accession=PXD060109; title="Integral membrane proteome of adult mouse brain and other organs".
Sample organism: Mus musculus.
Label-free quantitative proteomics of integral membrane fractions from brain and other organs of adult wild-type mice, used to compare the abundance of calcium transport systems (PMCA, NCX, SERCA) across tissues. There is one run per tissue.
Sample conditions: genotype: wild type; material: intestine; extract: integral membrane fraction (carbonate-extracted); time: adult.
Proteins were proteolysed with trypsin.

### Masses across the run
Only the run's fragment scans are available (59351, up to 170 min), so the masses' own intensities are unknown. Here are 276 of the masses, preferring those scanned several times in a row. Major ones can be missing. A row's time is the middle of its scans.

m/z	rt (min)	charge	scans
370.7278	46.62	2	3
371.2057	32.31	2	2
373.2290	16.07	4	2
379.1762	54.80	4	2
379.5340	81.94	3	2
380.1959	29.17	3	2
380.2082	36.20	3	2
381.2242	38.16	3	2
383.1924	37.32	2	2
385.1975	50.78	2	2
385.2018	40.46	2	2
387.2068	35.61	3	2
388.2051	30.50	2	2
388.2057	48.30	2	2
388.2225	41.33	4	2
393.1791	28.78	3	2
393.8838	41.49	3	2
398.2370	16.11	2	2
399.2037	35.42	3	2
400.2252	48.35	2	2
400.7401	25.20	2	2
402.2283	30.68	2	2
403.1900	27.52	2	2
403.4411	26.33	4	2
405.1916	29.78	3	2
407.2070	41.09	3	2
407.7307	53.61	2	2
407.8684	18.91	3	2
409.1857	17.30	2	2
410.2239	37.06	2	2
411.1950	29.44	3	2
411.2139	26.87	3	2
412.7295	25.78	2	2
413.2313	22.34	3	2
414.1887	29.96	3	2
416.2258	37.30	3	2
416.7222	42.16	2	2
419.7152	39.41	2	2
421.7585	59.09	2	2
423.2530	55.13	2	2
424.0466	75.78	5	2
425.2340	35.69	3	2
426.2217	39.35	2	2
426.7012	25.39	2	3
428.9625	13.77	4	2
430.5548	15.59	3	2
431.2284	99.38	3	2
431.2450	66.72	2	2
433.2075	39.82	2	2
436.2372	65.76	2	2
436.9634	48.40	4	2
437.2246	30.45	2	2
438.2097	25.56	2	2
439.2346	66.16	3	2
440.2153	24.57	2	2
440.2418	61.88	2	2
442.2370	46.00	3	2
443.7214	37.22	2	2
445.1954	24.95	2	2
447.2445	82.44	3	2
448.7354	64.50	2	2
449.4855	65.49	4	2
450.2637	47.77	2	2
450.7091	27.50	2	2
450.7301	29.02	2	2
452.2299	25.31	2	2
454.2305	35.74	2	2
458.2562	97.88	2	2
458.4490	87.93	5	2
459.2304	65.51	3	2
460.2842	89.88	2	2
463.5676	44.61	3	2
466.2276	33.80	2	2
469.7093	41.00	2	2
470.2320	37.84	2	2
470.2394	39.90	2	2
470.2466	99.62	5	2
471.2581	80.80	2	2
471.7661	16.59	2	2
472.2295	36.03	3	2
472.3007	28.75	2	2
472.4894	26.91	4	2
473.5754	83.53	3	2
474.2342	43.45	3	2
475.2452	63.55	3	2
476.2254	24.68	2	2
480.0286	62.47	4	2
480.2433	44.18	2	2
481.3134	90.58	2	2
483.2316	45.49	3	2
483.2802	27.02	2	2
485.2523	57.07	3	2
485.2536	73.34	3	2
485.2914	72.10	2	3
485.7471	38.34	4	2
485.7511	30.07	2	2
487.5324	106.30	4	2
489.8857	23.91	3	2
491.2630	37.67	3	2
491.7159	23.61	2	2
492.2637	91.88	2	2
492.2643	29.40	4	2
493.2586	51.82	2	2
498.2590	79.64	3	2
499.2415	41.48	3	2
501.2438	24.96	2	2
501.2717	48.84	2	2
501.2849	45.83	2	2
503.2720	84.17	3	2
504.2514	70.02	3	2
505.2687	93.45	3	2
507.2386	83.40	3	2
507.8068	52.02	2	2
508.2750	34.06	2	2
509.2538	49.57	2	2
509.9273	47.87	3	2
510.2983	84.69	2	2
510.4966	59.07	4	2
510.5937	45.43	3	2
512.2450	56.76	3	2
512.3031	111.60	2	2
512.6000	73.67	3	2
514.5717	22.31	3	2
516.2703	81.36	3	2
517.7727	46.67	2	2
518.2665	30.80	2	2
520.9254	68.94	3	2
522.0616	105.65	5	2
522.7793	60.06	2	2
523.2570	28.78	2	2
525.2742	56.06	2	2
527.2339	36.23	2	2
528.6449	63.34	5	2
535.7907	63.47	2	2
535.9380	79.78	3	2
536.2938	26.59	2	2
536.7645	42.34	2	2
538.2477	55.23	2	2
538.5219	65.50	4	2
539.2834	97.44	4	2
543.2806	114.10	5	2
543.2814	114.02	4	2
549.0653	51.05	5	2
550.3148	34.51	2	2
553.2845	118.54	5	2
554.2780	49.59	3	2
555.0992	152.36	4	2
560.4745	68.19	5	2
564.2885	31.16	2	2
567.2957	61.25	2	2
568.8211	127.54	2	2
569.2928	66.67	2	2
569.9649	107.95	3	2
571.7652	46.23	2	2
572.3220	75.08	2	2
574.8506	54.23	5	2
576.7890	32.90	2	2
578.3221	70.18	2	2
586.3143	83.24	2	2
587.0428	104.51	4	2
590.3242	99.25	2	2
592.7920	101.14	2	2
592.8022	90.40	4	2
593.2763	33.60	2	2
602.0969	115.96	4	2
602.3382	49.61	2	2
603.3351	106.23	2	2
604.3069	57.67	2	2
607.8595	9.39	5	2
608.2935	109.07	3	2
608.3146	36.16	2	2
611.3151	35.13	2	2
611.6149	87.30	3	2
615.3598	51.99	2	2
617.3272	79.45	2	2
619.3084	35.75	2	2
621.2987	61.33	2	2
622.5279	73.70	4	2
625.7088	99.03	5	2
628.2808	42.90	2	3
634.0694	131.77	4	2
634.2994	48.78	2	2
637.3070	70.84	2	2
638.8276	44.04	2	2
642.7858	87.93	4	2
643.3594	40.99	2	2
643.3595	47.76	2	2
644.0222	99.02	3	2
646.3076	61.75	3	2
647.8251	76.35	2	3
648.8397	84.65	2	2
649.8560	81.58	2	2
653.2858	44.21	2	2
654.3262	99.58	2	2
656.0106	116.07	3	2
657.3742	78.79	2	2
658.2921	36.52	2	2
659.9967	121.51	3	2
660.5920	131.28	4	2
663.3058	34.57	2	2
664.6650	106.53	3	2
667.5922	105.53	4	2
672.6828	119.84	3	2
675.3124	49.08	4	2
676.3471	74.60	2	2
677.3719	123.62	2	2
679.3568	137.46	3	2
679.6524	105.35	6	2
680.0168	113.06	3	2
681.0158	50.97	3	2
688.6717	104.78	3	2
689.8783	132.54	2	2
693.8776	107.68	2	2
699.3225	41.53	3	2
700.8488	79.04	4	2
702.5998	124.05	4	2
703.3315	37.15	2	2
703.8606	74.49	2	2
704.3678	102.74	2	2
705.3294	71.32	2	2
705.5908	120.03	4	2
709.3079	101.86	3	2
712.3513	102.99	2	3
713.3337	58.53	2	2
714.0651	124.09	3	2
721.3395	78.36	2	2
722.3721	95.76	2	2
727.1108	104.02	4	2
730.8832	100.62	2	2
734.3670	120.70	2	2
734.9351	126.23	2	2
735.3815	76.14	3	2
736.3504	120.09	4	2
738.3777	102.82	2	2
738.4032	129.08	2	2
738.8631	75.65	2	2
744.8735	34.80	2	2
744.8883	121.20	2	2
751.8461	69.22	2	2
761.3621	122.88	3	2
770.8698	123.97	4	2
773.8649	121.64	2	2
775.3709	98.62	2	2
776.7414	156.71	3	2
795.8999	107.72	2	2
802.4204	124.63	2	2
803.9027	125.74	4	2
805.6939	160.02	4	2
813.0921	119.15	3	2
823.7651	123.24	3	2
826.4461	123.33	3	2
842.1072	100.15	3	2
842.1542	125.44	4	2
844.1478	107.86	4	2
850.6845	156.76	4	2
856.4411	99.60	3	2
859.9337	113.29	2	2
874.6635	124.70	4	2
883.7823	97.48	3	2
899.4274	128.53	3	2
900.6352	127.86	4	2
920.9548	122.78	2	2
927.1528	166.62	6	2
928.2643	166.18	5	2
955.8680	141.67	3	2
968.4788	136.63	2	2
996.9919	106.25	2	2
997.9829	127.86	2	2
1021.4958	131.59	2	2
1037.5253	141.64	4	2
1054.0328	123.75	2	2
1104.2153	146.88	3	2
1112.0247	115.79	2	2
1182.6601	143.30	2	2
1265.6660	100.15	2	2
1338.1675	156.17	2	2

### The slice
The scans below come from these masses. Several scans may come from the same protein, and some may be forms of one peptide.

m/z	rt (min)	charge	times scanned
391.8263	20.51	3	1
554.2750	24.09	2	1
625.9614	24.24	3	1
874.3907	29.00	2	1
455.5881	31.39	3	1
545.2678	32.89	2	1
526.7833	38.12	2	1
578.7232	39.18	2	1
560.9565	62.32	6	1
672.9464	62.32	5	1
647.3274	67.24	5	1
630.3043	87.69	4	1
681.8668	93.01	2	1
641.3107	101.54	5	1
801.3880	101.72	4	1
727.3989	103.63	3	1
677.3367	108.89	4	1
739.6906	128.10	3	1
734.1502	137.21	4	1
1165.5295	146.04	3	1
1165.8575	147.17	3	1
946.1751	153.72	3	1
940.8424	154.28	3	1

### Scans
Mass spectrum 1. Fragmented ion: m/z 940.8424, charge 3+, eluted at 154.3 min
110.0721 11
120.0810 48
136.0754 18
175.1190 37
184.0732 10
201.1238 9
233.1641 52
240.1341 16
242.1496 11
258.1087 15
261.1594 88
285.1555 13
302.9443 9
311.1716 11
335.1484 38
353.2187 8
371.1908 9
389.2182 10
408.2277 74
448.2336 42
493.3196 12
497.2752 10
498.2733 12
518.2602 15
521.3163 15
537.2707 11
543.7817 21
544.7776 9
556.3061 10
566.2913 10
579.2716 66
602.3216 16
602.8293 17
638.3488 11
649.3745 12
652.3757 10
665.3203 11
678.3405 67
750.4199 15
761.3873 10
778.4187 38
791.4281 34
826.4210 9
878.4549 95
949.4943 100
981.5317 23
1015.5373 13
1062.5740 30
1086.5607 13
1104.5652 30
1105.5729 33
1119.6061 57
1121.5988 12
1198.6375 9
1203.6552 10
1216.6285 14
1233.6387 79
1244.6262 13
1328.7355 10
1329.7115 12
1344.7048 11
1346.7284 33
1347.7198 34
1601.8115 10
Candidate sequences: {"FLFIQEPASAVASLLNGLASLVMLC(+57.02)R": "firm"}
Fragment annotation:
120.0810: imm. F
175.1190: y1
201.1238: int SL
233.1641: a2
242.1496: int IQ
258.1087: int QE
261.1594: b2
285.1555: int LNG
335.1484: y2
371.1908: int IQE
389.2182: int FIQ
408.2277: b3
448.2336: y3
493.3196: a4
518.2602: int FIQE
521.3163: b4
579.2716: y4
649.3745: b5
678.3405: y5
750.4199: a6
761.3873: b6-NH3
778.4187: b6
791.4281: y6
878.4549: y7
949.4943: y8
1015.5373: b9-H2O
1062.5740: y9
1086.5607: y21^2
1104.5652: b10
1105.5729: b10+i
1119.6061: y10
1198.6375: y23-NH3^2
1203.6552: b11
1216.6285: y11-NH3
1233.6387: y11
1328.7355: y12-H2O
1329.7115: y12-NH3
1344.7048: b13-NH3
1346.7284: y12

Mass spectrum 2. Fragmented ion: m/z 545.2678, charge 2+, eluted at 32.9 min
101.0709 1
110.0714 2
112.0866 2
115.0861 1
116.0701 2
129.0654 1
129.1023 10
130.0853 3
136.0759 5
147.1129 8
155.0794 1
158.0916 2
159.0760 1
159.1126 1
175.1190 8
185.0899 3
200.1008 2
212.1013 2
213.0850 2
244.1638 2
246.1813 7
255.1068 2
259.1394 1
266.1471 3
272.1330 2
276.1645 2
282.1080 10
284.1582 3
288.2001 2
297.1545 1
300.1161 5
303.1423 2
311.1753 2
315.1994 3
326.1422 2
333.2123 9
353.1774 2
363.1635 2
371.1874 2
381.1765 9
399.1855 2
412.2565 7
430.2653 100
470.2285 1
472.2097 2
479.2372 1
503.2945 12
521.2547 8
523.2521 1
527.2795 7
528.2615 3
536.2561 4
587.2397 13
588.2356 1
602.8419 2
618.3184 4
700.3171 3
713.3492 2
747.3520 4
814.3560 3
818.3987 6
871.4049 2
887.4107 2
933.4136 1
Candidate sequences: no reliable match

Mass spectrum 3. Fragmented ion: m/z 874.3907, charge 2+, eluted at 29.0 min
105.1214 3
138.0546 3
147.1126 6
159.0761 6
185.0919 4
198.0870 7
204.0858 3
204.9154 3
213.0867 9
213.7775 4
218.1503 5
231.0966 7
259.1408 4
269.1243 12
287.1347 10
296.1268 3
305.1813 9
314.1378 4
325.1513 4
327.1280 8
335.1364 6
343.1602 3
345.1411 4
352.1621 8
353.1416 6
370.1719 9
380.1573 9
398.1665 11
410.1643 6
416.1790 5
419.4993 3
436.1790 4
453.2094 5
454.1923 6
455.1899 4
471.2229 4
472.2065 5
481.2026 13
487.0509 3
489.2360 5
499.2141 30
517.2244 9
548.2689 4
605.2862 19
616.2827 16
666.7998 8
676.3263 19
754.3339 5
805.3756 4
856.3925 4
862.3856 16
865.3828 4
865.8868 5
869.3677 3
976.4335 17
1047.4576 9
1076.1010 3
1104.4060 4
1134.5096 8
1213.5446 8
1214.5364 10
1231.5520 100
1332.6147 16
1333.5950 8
Candidate sequences: {"AGGTETPSANGEAGGGESAK": "firm"}
Fragment annotation:
147.1126: y1
159.0761: int GT
185.0919: int PS
213.0867: int TE-H2O
218.1503: y2
231.0966: int TE
259.1408: a4
269.1243: b4-H2O
287.1347: b4
305.1813: y3
345.1411: int GGTE
370.1719: int PSAN
398.1665: b5-H2O
416.1790: b5
499.2141: b6-H2O
517.2244: b6
548.2689: y6
605.2862: y7
616.2827: y14^2
666.7998: y15^2
676.3263: y8
754.3339: b9-H2O
805.3756: y9
862.3856: y10
865.3828: precursor-H2O^2
865.8868: precursor-NH3^2
869.3677: b10-NH3
976.4335: y11
1047.4576: y12
1134.5096: y13
1213.5446: y14-H2O
1214.5364: y14-NH3
1231.5520: y14
1332.6147: y15

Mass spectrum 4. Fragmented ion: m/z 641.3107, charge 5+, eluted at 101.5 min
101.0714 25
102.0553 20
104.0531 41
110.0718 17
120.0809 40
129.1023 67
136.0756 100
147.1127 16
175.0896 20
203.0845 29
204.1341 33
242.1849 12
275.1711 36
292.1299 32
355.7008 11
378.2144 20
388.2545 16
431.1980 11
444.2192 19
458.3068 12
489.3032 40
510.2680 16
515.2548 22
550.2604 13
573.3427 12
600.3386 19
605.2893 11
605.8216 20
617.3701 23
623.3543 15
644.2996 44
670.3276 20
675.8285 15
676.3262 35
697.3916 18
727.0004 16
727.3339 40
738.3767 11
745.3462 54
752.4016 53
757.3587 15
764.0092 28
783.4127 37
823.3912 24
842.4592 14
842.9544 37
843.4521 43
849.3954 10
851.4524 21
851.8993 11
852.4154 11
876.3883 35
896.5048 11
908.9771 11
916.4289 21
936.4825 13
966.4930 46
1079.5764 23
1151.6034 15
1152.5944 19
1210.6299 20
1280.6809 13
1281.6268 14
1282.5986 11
Candidate sequences: {"LFGHSQLLQSDDDVGDHQPFANAHDVLAR": "good"}
Fragment annotation:
101.0714: imm. Q
110.0718: imm. H
120.0809: imm. F
355.7008: y6^2
458.3068: y4
573.3427: y5
605.2893: b11-NH3^2
605.8216: y11^2
670.3276: b6
727.0004: y20^3
727.3339: y20^3+i
738.3767: y13^2
783.4127: b7
896.5048: b8
1210.6299: y11
Probably co-isolated: SRAEAETMYQIKYEELQTLAGK/4 at m/z 640.57, with y1 147.1127, y2 204.1341, y3 275.1711, y4 388.2545, b4 444.2192, y5 489.3032, b5 515.2548, b6 644.2996, b7 745.3462, b8 876.3883

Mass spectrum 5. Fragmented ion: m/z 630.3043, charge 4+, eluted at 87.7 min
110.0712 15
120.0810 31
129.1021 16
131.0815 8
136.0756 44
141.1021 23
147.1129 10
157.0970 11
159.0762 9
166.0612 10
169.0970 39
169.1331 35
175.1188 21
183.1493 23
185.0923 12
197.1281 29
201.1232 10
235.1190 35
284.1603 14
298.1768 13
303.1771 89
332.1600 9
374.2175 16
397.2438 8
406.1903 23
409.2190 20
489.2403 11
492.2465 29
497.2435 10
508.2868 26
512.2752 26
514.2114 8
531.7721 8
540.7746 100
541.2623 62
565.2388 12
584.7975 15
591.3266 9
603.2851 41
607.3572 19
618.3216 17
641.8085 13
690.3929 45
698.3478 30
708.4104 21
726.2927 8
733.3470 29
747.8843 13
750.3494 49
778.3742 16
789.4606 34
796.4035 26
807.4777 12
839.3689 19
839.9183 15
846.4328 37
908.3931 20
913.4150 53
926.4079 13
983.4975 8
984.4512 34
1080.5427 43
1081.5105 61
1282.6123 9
Candidate sequences: {"SAM(+15.99)AHDPISPVLSDPHLDTVDQR picked at isotope +1": "good"}
Fragment annotation:
110.0712: imm. H
131.0815: a2
159.0762: b2
175.1188: y1
284.1603: int SPV
298.1768: int PIS
303.1771: y2
397.2438: int ISPV
492.2465: y8^2
512.2752: int PVLSD
514.2114: b5
531.7721: y9-H2O^2
540.7746: y9^2
565.2388: b6-CH4SO
618.3216: y5
641.8085: y11^2
698.3478: y12^2
726.2927: b7
733.3470: y6
747.8843: y13^2
796.4035: y14^2
839.3689: b8
839.9183: y15^2
846.4328: y7
908.3931: b9-H2O
926.4079: b9
983.4975: y8
1080.5427: y9
1282.6123: y11

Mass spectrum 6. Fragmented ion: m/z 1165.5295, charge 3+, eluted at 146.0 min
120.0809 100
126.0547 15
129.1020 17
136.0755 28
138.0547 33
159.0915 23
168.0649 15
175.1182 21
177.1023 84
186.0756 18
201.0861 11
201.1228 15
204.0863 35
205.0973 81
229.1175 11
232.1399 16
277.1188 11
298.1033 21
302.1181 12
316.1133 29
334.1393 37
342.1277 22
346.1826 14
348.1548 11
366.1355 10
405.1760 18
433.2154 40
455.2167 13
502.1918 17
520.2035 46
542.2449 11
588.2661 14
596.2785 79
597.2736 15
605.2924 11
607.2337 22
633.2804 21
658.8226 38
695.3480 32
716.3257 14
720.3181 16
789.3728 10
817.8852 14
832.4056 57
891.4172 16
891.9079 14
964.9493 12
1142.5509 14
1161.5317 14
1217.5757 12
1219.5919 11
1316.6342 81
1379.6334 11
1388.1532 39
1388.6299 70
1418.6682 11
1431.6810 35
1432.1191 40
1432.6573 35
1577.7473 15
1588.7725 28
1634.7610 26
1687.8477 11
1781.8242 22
Candidate sequences: {"GFEADISPEDLFNMFFGGGFPSSNVHVYSNGR": "firm"}
Fragment annotation:
120.0809: imm. F
136.0755: imm. Y
175.1182: y1
177.1023: a2
201.0861: int EA
201.1228: int IS
205.0973: b2
229.1175: int DI
232.1399: y2
277.1188: int FE
298.1033: int EAD-H2O
316.1133: int EAD
334.1393: b3
342.1277: int PED
346.1826: y3
348.1548: int FEA
405.1760: b4
433.2154: y4
455.2167: int PEDL
502.1918: b5-H2O
520.2035: b5
596.2785: y5
605.2924: a6
633.2804: b6
658.8226: y12^2
695.3480: y6
716.3257: int PEDLFN
720.3181: b7
789.3728: y15^2
817.8852: y16^2
832.4056: y7
891.4172: y17^2
964.9493: y18^2
1217.5757: y22^2
1219.5919: y11
1316.6342: y12
1379.6334: y25-NH3^2
1388.1532: y25^2
1577.7473: y15
1634.7610: y16
1781.8242: y17

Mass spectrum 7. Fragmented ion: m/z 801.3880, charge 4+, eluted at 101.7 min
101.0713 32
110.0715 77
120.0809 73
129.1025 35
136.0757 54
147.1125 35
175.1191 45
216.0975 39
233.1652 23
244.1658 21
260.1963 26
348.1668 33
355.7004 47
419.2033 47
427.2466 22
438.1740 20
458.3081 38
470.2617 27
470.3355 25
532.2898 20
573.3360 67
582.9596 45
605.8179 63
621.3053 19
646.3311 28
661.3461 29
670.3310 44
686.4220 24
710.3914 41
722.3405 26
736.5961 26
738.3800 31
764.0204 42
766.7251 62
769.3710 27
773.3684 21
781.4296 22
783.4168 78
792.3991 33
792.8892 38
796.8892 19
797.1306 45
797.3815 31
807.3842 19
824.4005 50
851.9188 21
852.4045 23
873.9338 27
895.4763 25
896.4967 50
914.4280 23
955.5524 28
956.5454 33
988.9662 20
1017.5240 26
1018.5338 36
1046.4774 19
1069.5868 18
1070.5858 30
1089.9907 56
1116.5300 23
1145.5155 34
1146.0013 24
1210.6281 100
The same neutral mass as scan 4, in a different charge state and at about the same time. Recurring here: scan 4's b7, b8, y4, y5, y6^2, y11, y11^2 and y13^2.
Candidate sequences: {"LFGHSQLLQSDDDVGDHQPFANAHDVLAR": "firm"}
Fragment annotation:
101.0713: imm. Q
110.0715: imm. H
120.0809: imm. F
175.1191: y1
216.0975: int SQ
233.1652: a2
355.7004: y6^2
438.1740: int GDHQ
458.3081: y4
573.3360: y5
582.9596: y16^3
605.8179: y11^2
621.3053: y17^3
670.3310: b6
710.3914: y6
738.3800: y13^2
769.3710: b14-H2O^2
781.4296: y7
783.4168: b7
796.8892: precursor-H2O^4
797.1306: precursor-NH3^4
797.3815: precursor-NH3^4+i
807.3842: y22^3
824.4005: y15^2
873.9338: y16^2
895.4763: y8
896.4967: b8
988.9662: y18^2
1046.4774: y19^2
1089.9907: y20^2
1145.5155: b21-H2O^2
1210.6281: y11

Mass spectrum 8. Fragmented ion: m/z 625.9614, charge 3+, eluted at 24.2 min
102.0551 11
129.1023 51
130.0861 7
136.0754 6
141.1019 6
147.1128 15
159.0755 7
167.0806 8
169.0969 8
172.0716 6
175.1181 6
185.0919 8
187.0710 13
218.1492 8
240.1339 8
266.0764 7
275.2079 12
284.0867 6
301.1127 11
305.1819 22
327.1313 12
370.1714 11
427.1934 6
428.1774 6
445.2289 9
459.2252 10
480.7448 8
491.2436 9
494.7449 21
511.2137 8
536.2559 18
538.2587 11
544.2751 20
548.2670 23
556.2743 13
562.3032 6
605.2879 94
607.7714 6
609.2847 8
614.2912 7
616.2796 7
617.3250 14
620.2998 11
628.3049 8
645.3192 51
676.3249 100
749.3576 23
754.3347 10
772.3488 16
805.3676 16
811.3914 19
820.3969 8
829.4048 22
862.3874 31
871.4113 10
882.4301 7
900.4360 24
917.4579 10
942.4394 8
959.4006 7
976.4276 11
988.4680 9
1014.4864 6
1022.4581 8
Against scan 3, this peptide measures about 128.10 Da heavier. Recurring here: that scan's y3, y6, y7, y8, y9, y10, y11 and y14^2. Shifted by that mass: that scan's b5 to 544.2751 (b6 here), b6 to 645.3192 (b7 here).
Candidate sequences: {"KAGGTETPSANGEAGGGESAK": "firm"}
Fragment annotation:
102.0551: imm. E
129.1023: y1-H2O
130.0861: y1-NH3
147.1128: y1
159.0755: int GT
167.0806: int PS-H2O
172.0716: int NG
185.0919: int PS
187.0710: int GE
218.1492: y2
240.1339: b3-NH3
301.1127: int NGE
305.1819: y3
370.1714: int PSAN
427.1934: int PSANG
491.2436: y5
536.2559: b12^2
544.2751: b6
548.2670: y6
605.2879: y7
607.7714: y14-NH3^2
616.2796: y14^2
617.3250: a7
645.3192: b7
676.3249: y8
805.3676: y9
811.3914: b9-H2O
829.4048: b9
862.3874: y10
882.4301: b10-H2O
900.4360: b10
959.4006: y11-NH3
976.4276: y11
1014.4864: b11

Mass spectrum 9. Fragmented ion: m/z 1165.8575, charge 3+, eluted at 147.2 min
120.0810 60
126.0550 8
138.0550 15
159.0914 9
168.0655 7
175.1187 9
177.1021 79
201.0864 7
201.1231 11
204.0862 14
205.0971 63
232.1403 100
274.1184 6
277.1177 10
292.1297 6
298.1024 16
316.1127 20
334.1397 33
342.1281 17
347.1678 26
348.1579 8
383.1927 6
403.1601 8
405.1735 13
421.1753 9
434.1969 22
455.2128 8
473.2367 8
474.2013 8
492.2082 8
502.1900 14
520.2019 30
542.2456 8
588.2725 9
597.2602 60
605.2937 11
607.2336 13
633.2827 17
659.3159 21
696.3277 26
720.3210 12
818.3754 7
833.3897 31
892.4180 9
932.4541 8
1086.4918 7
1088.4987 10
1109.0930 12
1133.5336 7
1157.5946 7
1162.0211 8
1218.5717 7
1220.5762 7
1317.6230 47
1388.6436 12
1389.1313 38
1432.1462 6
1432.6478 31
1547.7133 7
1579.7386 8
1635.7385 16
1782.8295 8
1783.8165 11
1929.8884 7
Relative to scan 6, the neutral mass is about 0.98 Da heavier. Recurring here: that scan's b2, b3, b4, b5, b6, b7, y1 and y2. Shifted by that mass: that scan's y3 to 347.1678, y4 to 434.1969, y5 to 597.2602, y6 to 696.3277, y7 to 833.3897.
Candidate sequences: {"GFEADISPEDLFNMFFGGGFPSSNVHVYSN(+0.98)GR": "firm"}
Fragment annotation:
120.0810: imm. F
175.1187: y1
177.1021: a2
201.0864: int EA
201.1231: int IS
205.0971: b2
232.1403: y2
277.1177: int FE
298.1024: int EAD-H2O
316.1127: int EAD
334.1397: b3
342.1281: int PED
347.1678: y3
348.1579: int FEA
405.1735: b4
434.1969: y4
455.2128: int PEDL
492.2082: a5
502.1900: b5-H2O
520.2019: b5
597.2602: y5
605.2937: a6
633.2827: b6
659.3159: y12^2
696.3277: y6
720.3210: b7
818.3754: y16^2
833.3897: y7
932.4541: y8
1133.5336: y10
1220.5762: y11
1317.6230: y12
1388.6436: y25^2
1432.1462: y26^2
1635.7385: y16
1782.8295: y17
1929.8884: y18

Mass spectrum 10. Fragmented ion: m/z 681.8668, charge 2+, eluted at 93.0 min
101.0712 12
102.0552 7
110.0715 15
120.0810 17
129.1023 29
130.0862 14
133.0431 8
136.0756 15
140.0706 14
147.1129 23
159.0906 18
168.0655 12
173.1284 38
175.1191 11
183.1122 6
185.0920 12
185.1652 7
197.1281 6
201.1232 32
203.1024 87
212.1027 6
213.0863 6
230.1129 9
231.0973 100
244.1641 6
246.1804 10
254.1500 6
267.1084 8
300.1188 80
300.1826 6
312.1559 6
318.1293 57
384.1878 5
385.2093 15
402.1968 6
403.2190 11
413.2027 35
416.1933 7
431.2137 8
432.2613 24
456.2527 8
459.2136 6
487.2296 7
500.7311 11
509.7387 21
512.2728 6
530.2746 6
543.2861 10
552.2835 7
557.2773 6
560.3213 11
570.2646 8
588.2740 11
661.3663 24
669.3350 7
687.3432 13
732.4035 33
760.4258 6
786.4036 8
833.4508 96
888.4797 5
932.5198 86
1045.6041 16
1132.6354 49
Candidate sequences: {"TESIVTATQWVK": "firm"}
Fragment annotation:
101.0712: imm. Q
102.0552: imm. E
129.1023: y1-H2O
130.0862: y1-NH3
147.1129: y1
159.0906: imm. W
173.1284: int SI-CO
183.1122: int SI-H2O
201.1232: int SI
203.1024: a2
212.1027: int TQ-H2O
213.0863: b2-H2O
230.1129: int TQ
231.0973: b2
246.1804: y2
300.1188: b3-H2O
318.1293: b3
402.1968: int TATQ
403.2190: a4
413.2027: b4-H2O
416.1933: int TQW
431.2137: b4
432.2613: y3
487.2296: int ATQW
512.2728: b5-H2O
560.3213: y4
661.3663: y5
732.4035: y6
833.4508: y7
932.5198: y8
1045.6041: y9
1132.6354: y10

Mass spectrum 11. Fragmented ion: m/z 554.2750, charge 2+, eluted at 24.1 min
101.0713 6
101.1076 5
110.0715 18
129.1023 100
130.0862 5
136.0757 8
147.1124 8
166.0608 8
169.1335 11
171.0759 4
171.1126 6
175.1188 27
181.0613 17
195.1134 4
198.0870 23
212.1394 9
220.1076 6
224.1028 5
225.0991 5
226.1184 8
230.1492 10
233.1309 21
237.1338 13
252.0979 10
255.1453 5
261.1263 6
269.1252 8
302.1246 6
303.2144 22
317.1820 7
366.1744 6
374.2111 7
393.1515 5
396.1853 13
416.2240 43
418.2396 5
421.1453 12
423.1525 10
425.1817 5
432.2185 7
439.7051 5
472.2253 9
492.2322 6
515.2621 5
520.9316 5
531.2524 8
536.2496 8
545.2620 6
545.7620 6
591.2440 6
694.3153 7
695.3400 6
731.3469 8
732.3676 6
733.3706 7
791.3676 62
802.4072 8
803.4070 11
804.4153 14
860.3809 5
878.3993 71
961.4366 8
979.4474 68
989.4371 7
Candidate sequences: {"KTSPYDSGPR": "firm"}
Fragment annotation:
101.1076: a1
136.0757: imm. Y
175.1188: y1
212.1394: b2-H2O
230.1492: b2
255.1453: y2-NH3
317.1820: b3
396.1853: y7^2
416.2240: y4
423.1525: int YDSG
439.7051: y8^2
531.2524: y5
545.7620: precursor-NH3^2
694.3153: y6
791.3676: y7
860.3809: y8-H2O
878.3993: y8
961.4366: y9-H2O
979.4474: y9

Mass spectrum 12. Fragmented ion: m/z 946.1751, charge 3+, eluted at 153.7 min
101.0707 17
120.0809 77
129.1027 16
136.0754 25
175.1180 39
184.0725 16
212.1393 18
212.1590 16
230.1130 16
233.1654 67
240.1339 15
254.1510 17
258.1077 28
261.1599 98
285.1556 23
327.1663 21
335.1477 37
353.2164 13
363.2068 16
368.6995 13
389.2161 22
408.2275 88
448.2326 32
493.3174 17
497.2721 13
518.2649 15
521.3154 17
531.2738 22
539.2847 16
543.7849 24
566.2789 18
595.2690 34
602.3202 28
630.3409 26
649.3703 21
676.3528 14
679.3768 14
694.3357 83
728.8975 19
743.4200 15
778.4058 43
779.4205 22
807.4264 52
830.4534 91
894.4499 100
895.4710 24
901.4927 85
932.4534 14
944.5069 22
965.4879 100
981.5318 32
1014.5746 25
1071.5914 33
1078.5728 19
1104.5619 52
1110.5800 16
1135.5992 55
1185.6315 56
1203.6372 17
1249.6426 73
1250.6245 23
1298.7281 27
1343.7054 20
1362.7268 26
Compared with scan 1, this peptide measures about 16.00 Da heavier. Shared peaks include scan 1's b4, b5, b6, b10, b11, y1, y2 and y3. Shifted by that mass: scan 1's y4 to 595.2690, y5 to 694.3357, y6 to 807.4264, y7 to 894.4499, y8 to 965.4879.
Candidate sequences: {"FLFIQEPASAVASLLNGLASLVM(+15.99)LC(+57.02)R": "firm"}
Fragment annotation:
101.0707: imm. Q
120.0809: imm. F
175.1180: y1
230.1130: int ASA
233.1654: a2
258.1077: int QE
261.1599: b2
285.1556: int LNG
327.1663: int PASA
335.1477: y2
389.2161: int FIQ
408.2275: b3
448.2326: y3
493.3174: a4
497.2721: int PASAVA
521.3154: b4
531.2738: y9-NH3^2
595.2690: y4
630.3409: y5-CH4SO
649.3703: b5
694.3357: y5
743.4200: y6-CH4SO
778.4058: b6
807.4264: y6
830.4534: y7-CH4SO
894.4499: y7
901.4927: y8-CH4SO
965.4879: y8
981.5318: y19^2
1014.5746: y9-CH4SO
1071.5914: y10-CH4SO
1078.5728: y9
1104.5619: b10
1135.5992: y10
1185.6315: b11-H2O
1203.6372: b11
1249.6426: y11
1298.7281: y12-CH4SO
1343.7054: b13-H2O
1362.7268: y12

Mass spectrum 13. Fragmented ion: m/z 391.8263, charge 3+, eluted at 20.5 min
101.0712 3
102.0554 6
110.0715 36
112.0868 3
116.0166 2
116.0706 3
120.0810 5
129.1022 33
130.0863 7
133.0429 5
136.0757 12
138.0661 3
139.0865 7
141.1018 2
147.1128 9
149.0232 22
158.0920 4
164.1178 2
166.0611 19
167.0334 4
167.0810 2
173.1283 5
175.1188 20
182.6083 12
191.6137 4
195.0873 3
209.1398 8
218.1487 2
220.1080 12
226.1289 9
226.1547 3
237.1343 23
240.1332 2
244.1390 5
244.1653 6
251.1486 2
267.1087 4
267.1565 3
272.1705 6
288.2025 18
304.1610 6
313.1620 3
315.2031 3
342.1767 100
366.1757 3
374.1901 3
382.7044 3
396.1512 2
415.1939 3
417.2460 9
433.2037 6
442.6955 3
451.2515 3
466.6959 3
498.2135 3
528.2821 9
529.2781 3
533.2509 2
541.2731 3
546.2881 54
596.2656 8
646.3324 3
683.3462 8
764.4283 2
Candidate sequences: {"C(+57.02)EC(+57.02)KYEER": "good"}
Fragment annotation:
102.0554: imm. E
112.0868: imm. R-NH3
133.0429: a1
136.0757: imm. Y
158.0920: y1-NH3
175.1188: y1
304.1610: y2
415.1939: y3-H2O
433.2037: y3
442.6955: y6^2
498.2135: y7-H2O^2
596.2656: y4

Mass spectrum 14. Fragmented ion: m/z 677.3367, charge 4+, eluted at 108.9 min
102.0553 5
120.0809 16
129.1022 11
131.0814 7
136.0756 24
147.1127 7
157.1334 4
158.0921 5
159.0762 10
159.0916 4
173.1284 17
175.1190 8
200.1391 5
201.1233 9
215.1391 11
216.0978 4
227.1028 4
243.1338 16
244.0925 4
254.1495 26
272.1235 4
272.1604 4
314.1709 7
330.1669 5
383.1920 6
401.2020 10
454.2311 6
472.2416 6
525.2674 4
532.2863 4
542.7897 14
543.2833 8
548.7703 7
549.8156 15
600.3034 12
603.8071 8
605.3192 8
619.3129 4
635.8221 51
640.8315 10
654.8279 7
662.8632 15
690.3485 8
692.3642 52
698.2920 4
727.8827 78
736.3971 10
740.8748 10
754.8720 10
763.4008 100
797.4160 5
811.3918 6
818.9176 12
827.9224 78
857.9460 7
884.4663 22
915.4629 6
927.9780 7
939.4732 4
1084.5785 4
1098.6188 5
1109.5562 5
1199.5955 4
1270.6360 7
Candidate sequences: {"QETEVELYNEFPEPIKLDKNDR": "good"}
Fragment annotation:
102.0553: imm. E
120.0809: imm. F
136.0756: imm. Y
158.0921: y1-NH3
175.1190: y1
330.1669: int TEV
532.2863: y4
549.8156: y9^2
662.8632: y11^2
698.2920: b6-H2O
727.8827: y12-NH3^2
736.3971: y12^2
857.9460: y14^2
939.4732: y15^2
1098.6188: y9

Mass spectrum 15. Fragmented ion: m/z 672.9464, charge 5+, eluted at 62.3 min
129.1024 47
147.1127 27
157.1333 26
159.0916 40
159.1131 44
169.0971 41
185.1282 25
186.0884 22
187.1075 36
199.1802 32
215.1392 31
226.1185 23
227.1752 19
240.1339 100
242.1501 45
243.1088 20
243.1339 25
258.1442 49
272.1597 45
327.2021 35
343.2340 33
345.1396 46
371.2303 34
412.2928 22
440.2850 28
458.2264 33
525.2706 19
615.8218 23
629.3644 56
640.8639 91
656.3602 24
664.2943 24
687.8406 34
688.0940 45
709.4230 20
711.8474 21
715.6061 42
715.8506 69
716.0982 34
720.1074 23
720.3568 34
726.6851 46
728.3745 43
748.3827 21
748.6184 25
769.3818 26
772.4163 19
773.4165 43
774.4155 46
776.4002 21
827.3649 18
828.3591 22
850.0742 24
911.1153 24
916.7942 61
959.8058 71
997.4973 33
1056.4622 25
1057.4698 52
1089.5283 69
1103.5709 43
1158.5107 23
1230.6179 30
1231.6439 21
Candidate sequences: {"VSALIESLNQKPQSTGDHPQPTDTTHTTTKK": "good"}
Fragment annotation:
129.1024: y1-H2O
147.1127: y1
159.1131: a2
169.0971: b2-H2O
187.1075: b2
240.1339: b3-H2O
258.1442: b3
272.1597: int SAL
343.2340: a4
371.2303: b4
615.8218: y11^2
640.8639: b12^2
726.6851: y20^3
728.3745: y13^2
769.3818: y21^3
850.0742: y23^3
916.7942: y25^3
959.8058: y26^3
997.4973: y27^3
1089.5283: y20^2
1230.6179: y11

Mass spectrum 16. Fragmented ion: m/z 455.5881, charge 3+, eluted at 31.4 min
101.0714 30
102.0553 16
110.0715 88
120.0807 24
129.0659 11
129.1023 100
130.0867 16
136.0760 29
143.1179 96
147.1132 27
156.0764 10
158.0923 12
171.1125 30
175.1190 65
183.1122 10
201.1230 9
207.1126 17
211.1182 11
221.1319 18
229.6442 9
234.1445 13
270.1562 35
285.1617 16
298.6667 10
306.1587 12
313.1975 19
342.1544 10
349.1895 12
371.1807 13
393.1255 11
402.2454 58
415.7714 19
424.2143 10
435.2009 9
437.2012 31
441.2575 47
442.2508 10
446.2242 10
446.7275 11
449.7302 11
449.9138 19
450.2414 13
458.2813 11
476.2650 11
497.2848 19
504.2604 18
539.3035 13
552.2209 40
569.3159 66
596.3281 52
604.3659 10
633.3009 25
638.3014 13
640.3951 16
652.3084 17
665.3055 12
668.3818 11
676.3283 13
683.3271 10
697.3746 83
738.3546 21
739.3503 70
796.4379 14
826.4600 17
Candidate sequences: {"RGVQQVTGHGGLR": "firm"}
Fragment annotation:
101.0714: imm. Q
110.0715: imm. H
143.1179: int GL-CO
158.0923: y1-NH3
171.1125: int GL
175.1190: y1
183.1122: int VT-H2O
201.1230: int VT
221.1319: b4^2
270.1562: y5^2
285.1617: b5^2
298.6667: y6^2
313.1975: b3
349.1895: y7^2
402.2454: y4
441.2575: b4
449.9138: precursor-NH3^3
539.3035: y5
569.3159: b5
596.3281: y6
668.3818: b6
697.3746: y7
796.4379: y8
826.4600: b8

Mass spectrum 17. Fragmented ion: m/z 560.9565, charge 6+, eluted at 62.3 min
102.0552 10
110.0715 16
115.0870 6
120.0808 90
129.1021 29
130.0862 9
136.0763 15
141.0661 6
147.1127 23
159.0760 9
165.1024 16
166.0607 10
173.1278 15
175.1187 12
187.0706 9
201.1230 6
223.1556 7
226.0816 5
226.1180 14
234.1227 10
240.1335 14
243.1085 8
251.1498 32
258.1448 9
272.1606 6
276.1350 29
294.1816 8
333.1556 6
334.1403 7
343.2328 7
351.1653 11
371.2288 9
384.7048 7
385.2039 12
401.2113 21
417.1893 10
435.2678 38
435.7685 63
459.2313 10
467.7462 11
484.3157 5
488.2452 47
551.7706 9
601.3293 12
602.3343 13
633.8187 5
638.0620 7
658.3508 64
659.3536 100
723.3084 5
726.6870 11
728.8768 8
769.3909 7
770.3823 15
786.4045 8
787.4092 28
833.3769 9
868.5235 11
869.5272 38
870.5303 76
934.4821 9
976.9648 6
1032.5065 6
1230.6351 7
Same neutral mass as scan 15, in a different charge state and at about the same time. Shared peaks include scan 15's b3, b4, y1, y11, y20^3 and y21^3.
Candidate sequences: {"VSALIESLNQKPQSTGDHPQPTDTTHTTTKK": "good"}
Fragment annotation:
102.0552: imm. E
110.0715: imm. H
129.1021: y1-H2O
130.0862: y1-NH3
147.1127: y1
240.1335: b3-H2O
258.1448: b3
343.2328: a4
371.2288: b4
484.3157: b5
726.6870: y20^3
769.3909: y21^3
976.9648: y18^2
1230.6351: y11
Probably co-isolated: ADFQGISPER/2 at m/z 560.28, with y1 175.1187, b2 187.0706, b3 334.1403, y3 401.2113, y4 488.2452, y5 601.3293, y6 658.3508

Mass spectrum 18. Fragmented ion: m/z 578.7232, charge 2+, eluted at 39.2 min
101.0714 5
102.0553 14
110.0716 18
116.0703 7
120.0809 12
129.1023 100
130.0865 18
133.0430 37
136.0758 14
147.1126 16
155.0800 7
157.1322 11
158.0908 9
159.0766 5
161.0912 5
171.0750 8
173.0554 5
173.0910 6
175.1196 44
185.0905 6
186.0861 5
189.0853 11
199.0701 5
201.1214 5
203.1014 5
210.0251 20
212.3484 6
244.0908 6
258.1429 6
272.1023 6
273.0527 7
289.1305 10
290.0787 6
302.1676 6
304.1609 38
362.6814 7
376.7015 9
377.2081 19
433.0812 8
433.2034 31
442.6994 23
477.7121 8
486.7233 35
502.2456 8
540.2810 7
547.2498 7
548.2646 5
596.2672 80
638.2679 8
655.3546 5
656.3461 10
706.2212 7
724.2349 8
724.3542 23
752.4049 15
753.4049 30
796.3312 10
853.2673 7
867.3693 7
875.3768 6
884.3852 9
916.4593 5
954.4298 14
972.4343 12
Compared with scan 13, this peptide measures about 17.03 Da lighter. Recurring here: scan 13's y1, y2, y3, y4 and y6^2.
Candidate sequences: {"C(+39.99)EC(+57.02)KYEER": "fair"}
Fragment annotation:
102.0553: imm. E
133.0430: imm. C(cam)
136.0758: imm. Y
158.0908: y1-NH3
175.1196: y1
273.0527: b2
304.1609: y2
362.6814: y5^2
433.0812: b3
433.2034: y3
442.6994: y6^2
596.2672: y4
706.2212: b5-H2O
724.2349: b5
724.3542: y5
867.3693: y6-NH3
884.3852: y6

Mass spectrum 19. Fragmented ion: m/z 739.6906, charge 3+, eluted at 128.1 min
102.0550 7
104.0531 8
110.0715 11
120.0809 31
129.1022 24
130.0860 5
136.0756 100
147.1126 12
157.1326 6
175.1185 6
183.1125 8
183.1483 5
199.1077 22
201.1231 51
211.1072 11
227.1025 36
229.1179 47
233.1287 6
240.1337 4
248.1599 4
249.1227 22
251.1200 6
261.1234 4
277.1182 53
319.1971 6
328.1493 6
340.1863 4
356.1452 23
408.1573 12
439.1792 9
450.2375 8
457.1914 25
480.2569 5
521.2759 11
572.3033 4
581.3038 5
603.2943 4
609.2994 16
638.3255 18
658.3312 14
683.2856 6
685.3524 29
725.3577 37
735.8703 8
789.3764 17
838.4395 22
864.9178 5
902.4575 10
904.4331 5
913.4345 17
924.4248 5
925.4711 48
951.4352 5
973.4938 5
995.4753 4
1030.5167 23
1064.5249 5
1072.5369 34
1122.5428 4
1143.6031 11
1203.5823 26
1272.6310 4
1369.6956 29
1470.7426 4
Candidate sequences: {"EVYPEETPELGAIMHAMATK": "firm"}
Fragment annotation:
102.0550: a1
104.0531: imm. M
110.0715: imm. H
129.1022: y1-H2O
130.0860: y1-NH3
136.0756: imm. Y
147.1126: y1
199.1077: int TP
201.1231: a2
211.1072: b2-H2O
227.1025: int PE
229.1179: b2
233.1287: int YP-CO
248.1599: y2
261.1234: int YP
319.1971: y3
328.1493: int ETP
340.1863: int PEL
356.1452: int PEE
450.2375: y4
457.1914: int PEET
521.2759: y5
572.3033: y11^2
609.2994: y17^3
658.3312: y6
683.2856: int PEETPE
685.3524: y13^2
735.8703: y14^2
789.3764: y7
864.9178: y16^2
902.4575: y8
904.4331: y17-H2O^2
973.4938: y9
1030.5167: y10
1143.6031: y11
1272.6310: y12
1369.6956: y13
1470.7426: y14
Probably co-isolated: FEMFSLSGTFGTR/2 at m/z 740.35, with y1 175.1185, b2 277.1182, b3 408.1573, y4 480.2569, y5 581.3038, y6 638.3255, y7 725.3577, y8 838.4395, y9 925.4711, y10 1072.5369, y11 1203.5823

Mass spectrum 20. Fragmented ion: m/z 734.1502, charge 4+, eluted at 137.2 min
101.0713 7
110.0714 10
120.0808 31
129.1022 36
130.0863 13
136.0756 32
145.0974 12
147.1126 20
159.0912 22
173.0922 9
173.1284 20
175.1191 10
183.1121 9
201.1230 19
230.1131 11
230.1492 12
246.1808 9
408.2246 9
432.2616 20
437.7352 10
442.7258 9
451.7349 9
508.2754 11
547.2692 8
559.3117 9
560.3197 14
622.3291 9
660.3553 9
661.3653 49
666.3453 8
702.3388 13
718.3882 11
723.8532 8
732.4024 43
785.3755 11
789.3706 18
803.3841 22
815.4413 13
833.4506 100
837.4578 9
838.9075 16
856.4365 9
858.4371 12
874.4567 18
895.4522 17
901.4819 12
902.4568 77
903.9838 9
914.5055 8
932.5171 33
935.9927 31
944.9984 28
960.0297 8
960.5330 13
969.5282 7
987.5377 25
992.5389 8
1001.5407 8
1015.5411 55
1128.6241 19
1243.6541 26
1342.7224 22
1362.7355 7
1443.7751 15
Relative to scan 10, the neutral mass is about 1570.85 Da heavier. Shared peaks include scan 10's y1, y2, y3, y4, y5, y6, y7 and y8.
Candidate sequences: {"TSDRLETVILDVTKTESIVTATQWVK": "firm"}
Fragment annotation:
101.0713: imm. Q
129.1022: y1-H2O
130.0863: y1-NH3
145.0974: int TA-CO
147.1126: y1
159.0912: imm. W
173.0922: int TA
173.1284: int TV-CO
183.1121: int TV-H2O
201.1230: int TV
230.1131: int TQ
230.1492: int TK
246.1808: y2
408.2246: y7-H2O^2
432.2616: y3
442.7258: b8-H2O^2
451.7349: b8^2
508.2754: b9^2
560.3197: y4
622.3291: b11^2
661.3653: y5
702.3388: b6
732.4024: y6
785.3755: b7-H2O
803.3841: b7
815.4413: y7-H2O
833.4506: y7
837.4578: y15-NH3^2
874.4567: a8
901.4819: b16^2
902.4568: b8
914.5055: y8-H2O
932.5171: y8
935.9927: b17-H2O^2
944.9984: b17^2
960.0297: y17^2
960.5330: y17^2+i
992.5389: b18-H2O^2
1001.5407: b18^2
1015.5411: b9
1128.6241: b10
1243.6541: b11
1342.7224: b12
1362.7355: y12
1443.7751: b13

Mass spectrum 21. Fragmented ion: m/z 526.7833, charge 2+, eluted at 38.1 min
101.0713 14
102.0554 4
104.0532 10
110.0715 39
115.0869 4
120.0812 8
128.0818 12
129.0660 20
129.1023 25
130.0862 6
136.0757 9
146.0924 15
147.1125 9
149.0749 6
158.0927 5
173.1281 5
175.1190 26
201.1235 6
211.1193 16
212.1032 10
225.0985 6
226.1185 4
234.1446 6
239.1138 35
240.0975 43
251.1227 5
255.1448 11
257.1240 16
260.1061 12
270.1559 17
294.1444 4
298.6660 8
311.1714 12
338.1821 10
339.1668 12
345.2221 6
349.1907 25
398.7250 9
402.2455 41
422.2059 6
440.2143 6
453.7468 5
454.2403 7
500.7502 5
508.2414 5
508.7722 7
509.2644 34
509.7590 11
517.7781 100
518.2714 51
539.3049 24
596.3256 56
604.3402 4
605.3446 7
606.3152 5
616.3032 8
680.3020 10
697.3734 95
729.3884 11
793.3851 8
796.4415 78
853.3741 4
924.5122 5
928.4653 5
Compared with scan 16, the neutral mass is about 312.19 Da lighter. Recurring here: scan 16's y4, y5, y5^2, y6, y6^2, y7, y7^2 and y8. Shifted by that mass: that scan's b5 to 257.1240 (b2 here).
Candidate sequences: {"QQVTGHGGLR": "firm"}
Fragment annotation:
101.0713: a1
110.0715: imm. H
158.0927: y1-NH3
173.1281: int VT-CO
175.1190: y1
201.1235: int VT
239.1138: b2-H2O
240.0975: b2-NH3
257.1240: b2
270.1559: y5^2
298.6660: y6^2
338.1821: b3-H2O
339.1668: b3-NH3
345.2221: y3
349.1907: y7^2
398.7250: y8^2
402.2455: y4
440.2143: b4-NH3
453.7468: y9-H2O^2
454.2403: y9-NH3^2
517.7781: precursor-H2O^2
518.2714: precursor-NH3^2
539.3049: y5
596.3256: y6
697.3734: y7
796.4415: y8

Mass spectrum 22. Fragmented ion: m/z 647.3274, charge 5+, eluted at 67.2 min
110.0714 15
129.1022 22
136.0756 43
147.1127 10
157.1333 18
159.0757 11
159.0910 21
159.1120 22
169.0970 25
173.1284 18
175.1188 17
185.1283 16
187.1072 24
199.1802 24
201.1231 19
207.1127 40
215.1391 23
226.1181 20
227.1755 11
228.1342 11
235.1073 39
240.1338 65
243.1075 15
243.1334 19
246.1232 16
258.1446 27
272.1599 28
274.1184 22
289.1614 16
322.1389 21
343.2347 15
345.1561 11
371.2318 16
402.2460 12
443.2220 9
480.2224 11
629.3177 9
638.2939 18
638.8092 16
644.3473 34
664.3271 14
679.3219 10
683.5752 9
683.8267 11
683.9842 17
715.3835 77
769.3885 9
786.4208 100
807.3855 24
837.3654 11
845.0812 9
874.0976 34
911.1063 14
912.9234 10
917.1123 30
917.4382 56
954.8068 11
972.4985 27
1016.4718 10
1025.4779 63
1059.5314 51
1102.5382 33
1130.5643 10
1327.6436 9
Compared with scan 17, the neutral mass is about 128.09 Da lighter. Recurring here: scan 17's b3, b4 and y1. Moved by the same mass, divided by the ion's charge: scan 17's y11 to 1102.5382 (y10 here), y18^2 to 912.9234 (y17^2 here), y20^3 to 683.9842 (y19^3 here).
Candidate sequences: {"VSALIESLNQKPQSTGDHPQPTDTTHTTTK": "good"}
Fragment annotation:
110.0714: imm. H
129.1022: y1-H2O
147.1127: y1
159.1120: a2
169.0970: b2-H2O
187.1072: b2
240.1338: b3-H2O
258.1446: b3
272.1599: int SAL
343.2347: a4
371.2318: b4
443.2220: y12^3
664.3271: y12^2
683.9842: y19^3
807.3855: y22^3
845.0812: y23^3
874.0976: y24^3
912.9234: y17^2
917.1123: y25^3
954.8068: y26^3
1016.4718: y19-H2O^2
1025.4779: y19^2
1102.5382: y10
1327.6436: y12
Probably co-isolated: YASWAANQINR/2 at m/z 647.32, with y1 175.1188, b2 235.1073, y2 289.1614, b3 322.1389, y3 402.2460, y5 644.3473, y6 715.3835, y7 786.4208, y8 972.4985, y9 1059.5314, y10 1130.5643

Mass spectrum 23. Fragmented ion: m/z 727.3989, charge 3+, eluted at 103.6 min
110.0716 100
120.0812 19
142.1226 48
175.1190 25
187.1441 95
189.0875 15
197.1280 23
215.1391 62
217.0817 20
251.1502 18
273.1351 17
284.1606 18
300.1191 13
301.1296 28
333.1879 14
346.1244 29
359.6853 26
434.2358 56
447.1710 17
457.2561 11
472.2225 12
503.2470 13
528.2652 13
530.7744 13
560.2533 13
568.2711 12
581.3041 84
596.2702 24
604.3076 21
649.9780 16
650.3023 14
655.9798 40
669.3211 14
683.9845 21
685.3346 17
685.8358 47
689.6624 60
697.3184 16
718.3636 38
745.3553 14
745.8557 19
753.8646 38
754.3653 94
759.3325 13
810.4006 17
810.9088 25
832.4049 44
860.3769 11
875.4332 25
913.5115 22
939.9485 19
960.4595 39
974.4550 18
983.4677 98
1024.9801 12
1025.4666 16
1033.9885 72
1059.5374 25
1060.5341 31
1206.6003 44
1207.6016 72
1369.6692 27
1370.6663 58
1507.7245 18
Candidate sequences: no peptide assigned
A peptide near this m/z would explain some peaks: ITSEELHYFVQNHFTSAR/3 at m/z 727.02, with y1 175.1190, b2 215.1391, y3 333.1879, y4 434.2358, b5 560.2533, y5 581.3041, y6 718.3636, b7 810.4006, y7 832.4049, y8 960.4595, y9 1059.5374, y10 1206.6003, y11 1369.6692

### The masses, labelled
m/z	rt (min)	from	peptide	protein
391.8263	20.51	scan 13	C(+57.02)EC(+57.02)KYEER	Tmem9b
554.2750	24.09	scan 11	KTSPYDSGPR	Fam20b
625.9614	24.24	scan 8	KAGGTETPSANGEAGGGESAK	Dnajb12
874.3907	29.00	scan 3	AGGTETPSANGEAGGGESAK	Dnajb12
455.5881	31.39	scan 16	RGVQQVTGHGGLR	Ndufa12
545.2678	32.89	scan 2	unknown	-
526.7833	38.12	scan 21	QQVTGHGGLR	Ndufa12
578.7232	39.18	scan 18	C(+39.99)EC(+57.02)KYEER (uncertain)	Tmem9b, if the peptide is right
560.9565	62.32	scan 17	VSALIESLNQKPQSTGDHPQPTDTTHTTTKK	Dnajb12
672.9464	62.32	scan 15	VSALIESLNQKPQSTGDHPQPTDTTHTTTKK	Dnajb12
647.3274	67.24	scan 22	VSALIESLNQKPQSTGDHPQPTDTTHTTTK	Dnajb12
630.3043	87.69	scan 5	SAM(+15.99)AHDPISPVLSDPHLDTVDQR picked at isotope +1	Fam20b
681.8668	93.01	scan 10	TESIVTATQWVK	Rdh16
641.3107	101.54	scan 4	LFGHSQLLQSDDDVGDHQPFANAHDVLAR	Tmem9b
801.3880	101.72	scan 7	LFGHSQLLQSDDDVGDHQPFANAHDVLAR	Tmem9b
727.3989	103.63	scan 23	unknown	-
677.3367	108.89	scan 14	QETEVELYNEFPEPIKLDKNDR	Rab7a
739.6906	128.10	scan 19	EVYPEETPELGAIMHAMATK	Fam20b
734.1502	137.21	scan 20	TSDRLETVILDVTKTESIVTATQWVK	Rdh16
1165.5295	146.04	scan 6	GFEADISPEDLFNMFFGGGFPSSNVHVYSNGR	Dnajb12
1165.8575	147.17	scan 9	GFEADISPEDLFNMFFGGGFPSSNVHVYSN(+0.98)GR	Dnajb12
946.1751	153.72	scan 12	FLFIQEPASAVASLLNGLASLVM(+15.99)LC(+57.02)R	Pgap3
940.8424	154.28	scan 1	FLFIQEPASAVASLLNGLASLVMLC(+57.02)R	Pgap3

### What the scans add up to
- Scans 3, 6, 8, 9, 15, 17 and 22: 5 peptides of DnaJ homolog subfamily B member 12 (Dnajb12, Q9QYI4). These scans cover residues 43-93 and 194-225 of its 376 residues.
- Scans 4, 7 and 13: 2 peptides of Transmembrane protein 9B (Tmem9b, Q9JJR8). These scans cover residues 90-97 and 134-162 of its 199 residues. Scan 18 may belong here too.
- Scans 5, 11 and 19: 3 peptides of Glycosaminoglycan xylosylkinase (Fam20b, Q8VCS3). These scans cover residues 75-94, 262-271 and 356-378 of its 409 residues.
- Scans 10 and 20: 2 peptides of Retinol dehydrogenase 16 (Rdh16, O54909). These scans cover residues 73-98 of its 317 residues.
- Scans 16 and 21: 2 peptides of NADH dehydrogenase [ubiquinone] 1 alpha subcomplex subunit 12 (Ndufa12, Q7TMF3). These scans cover residues 9-21 of its 145 residues.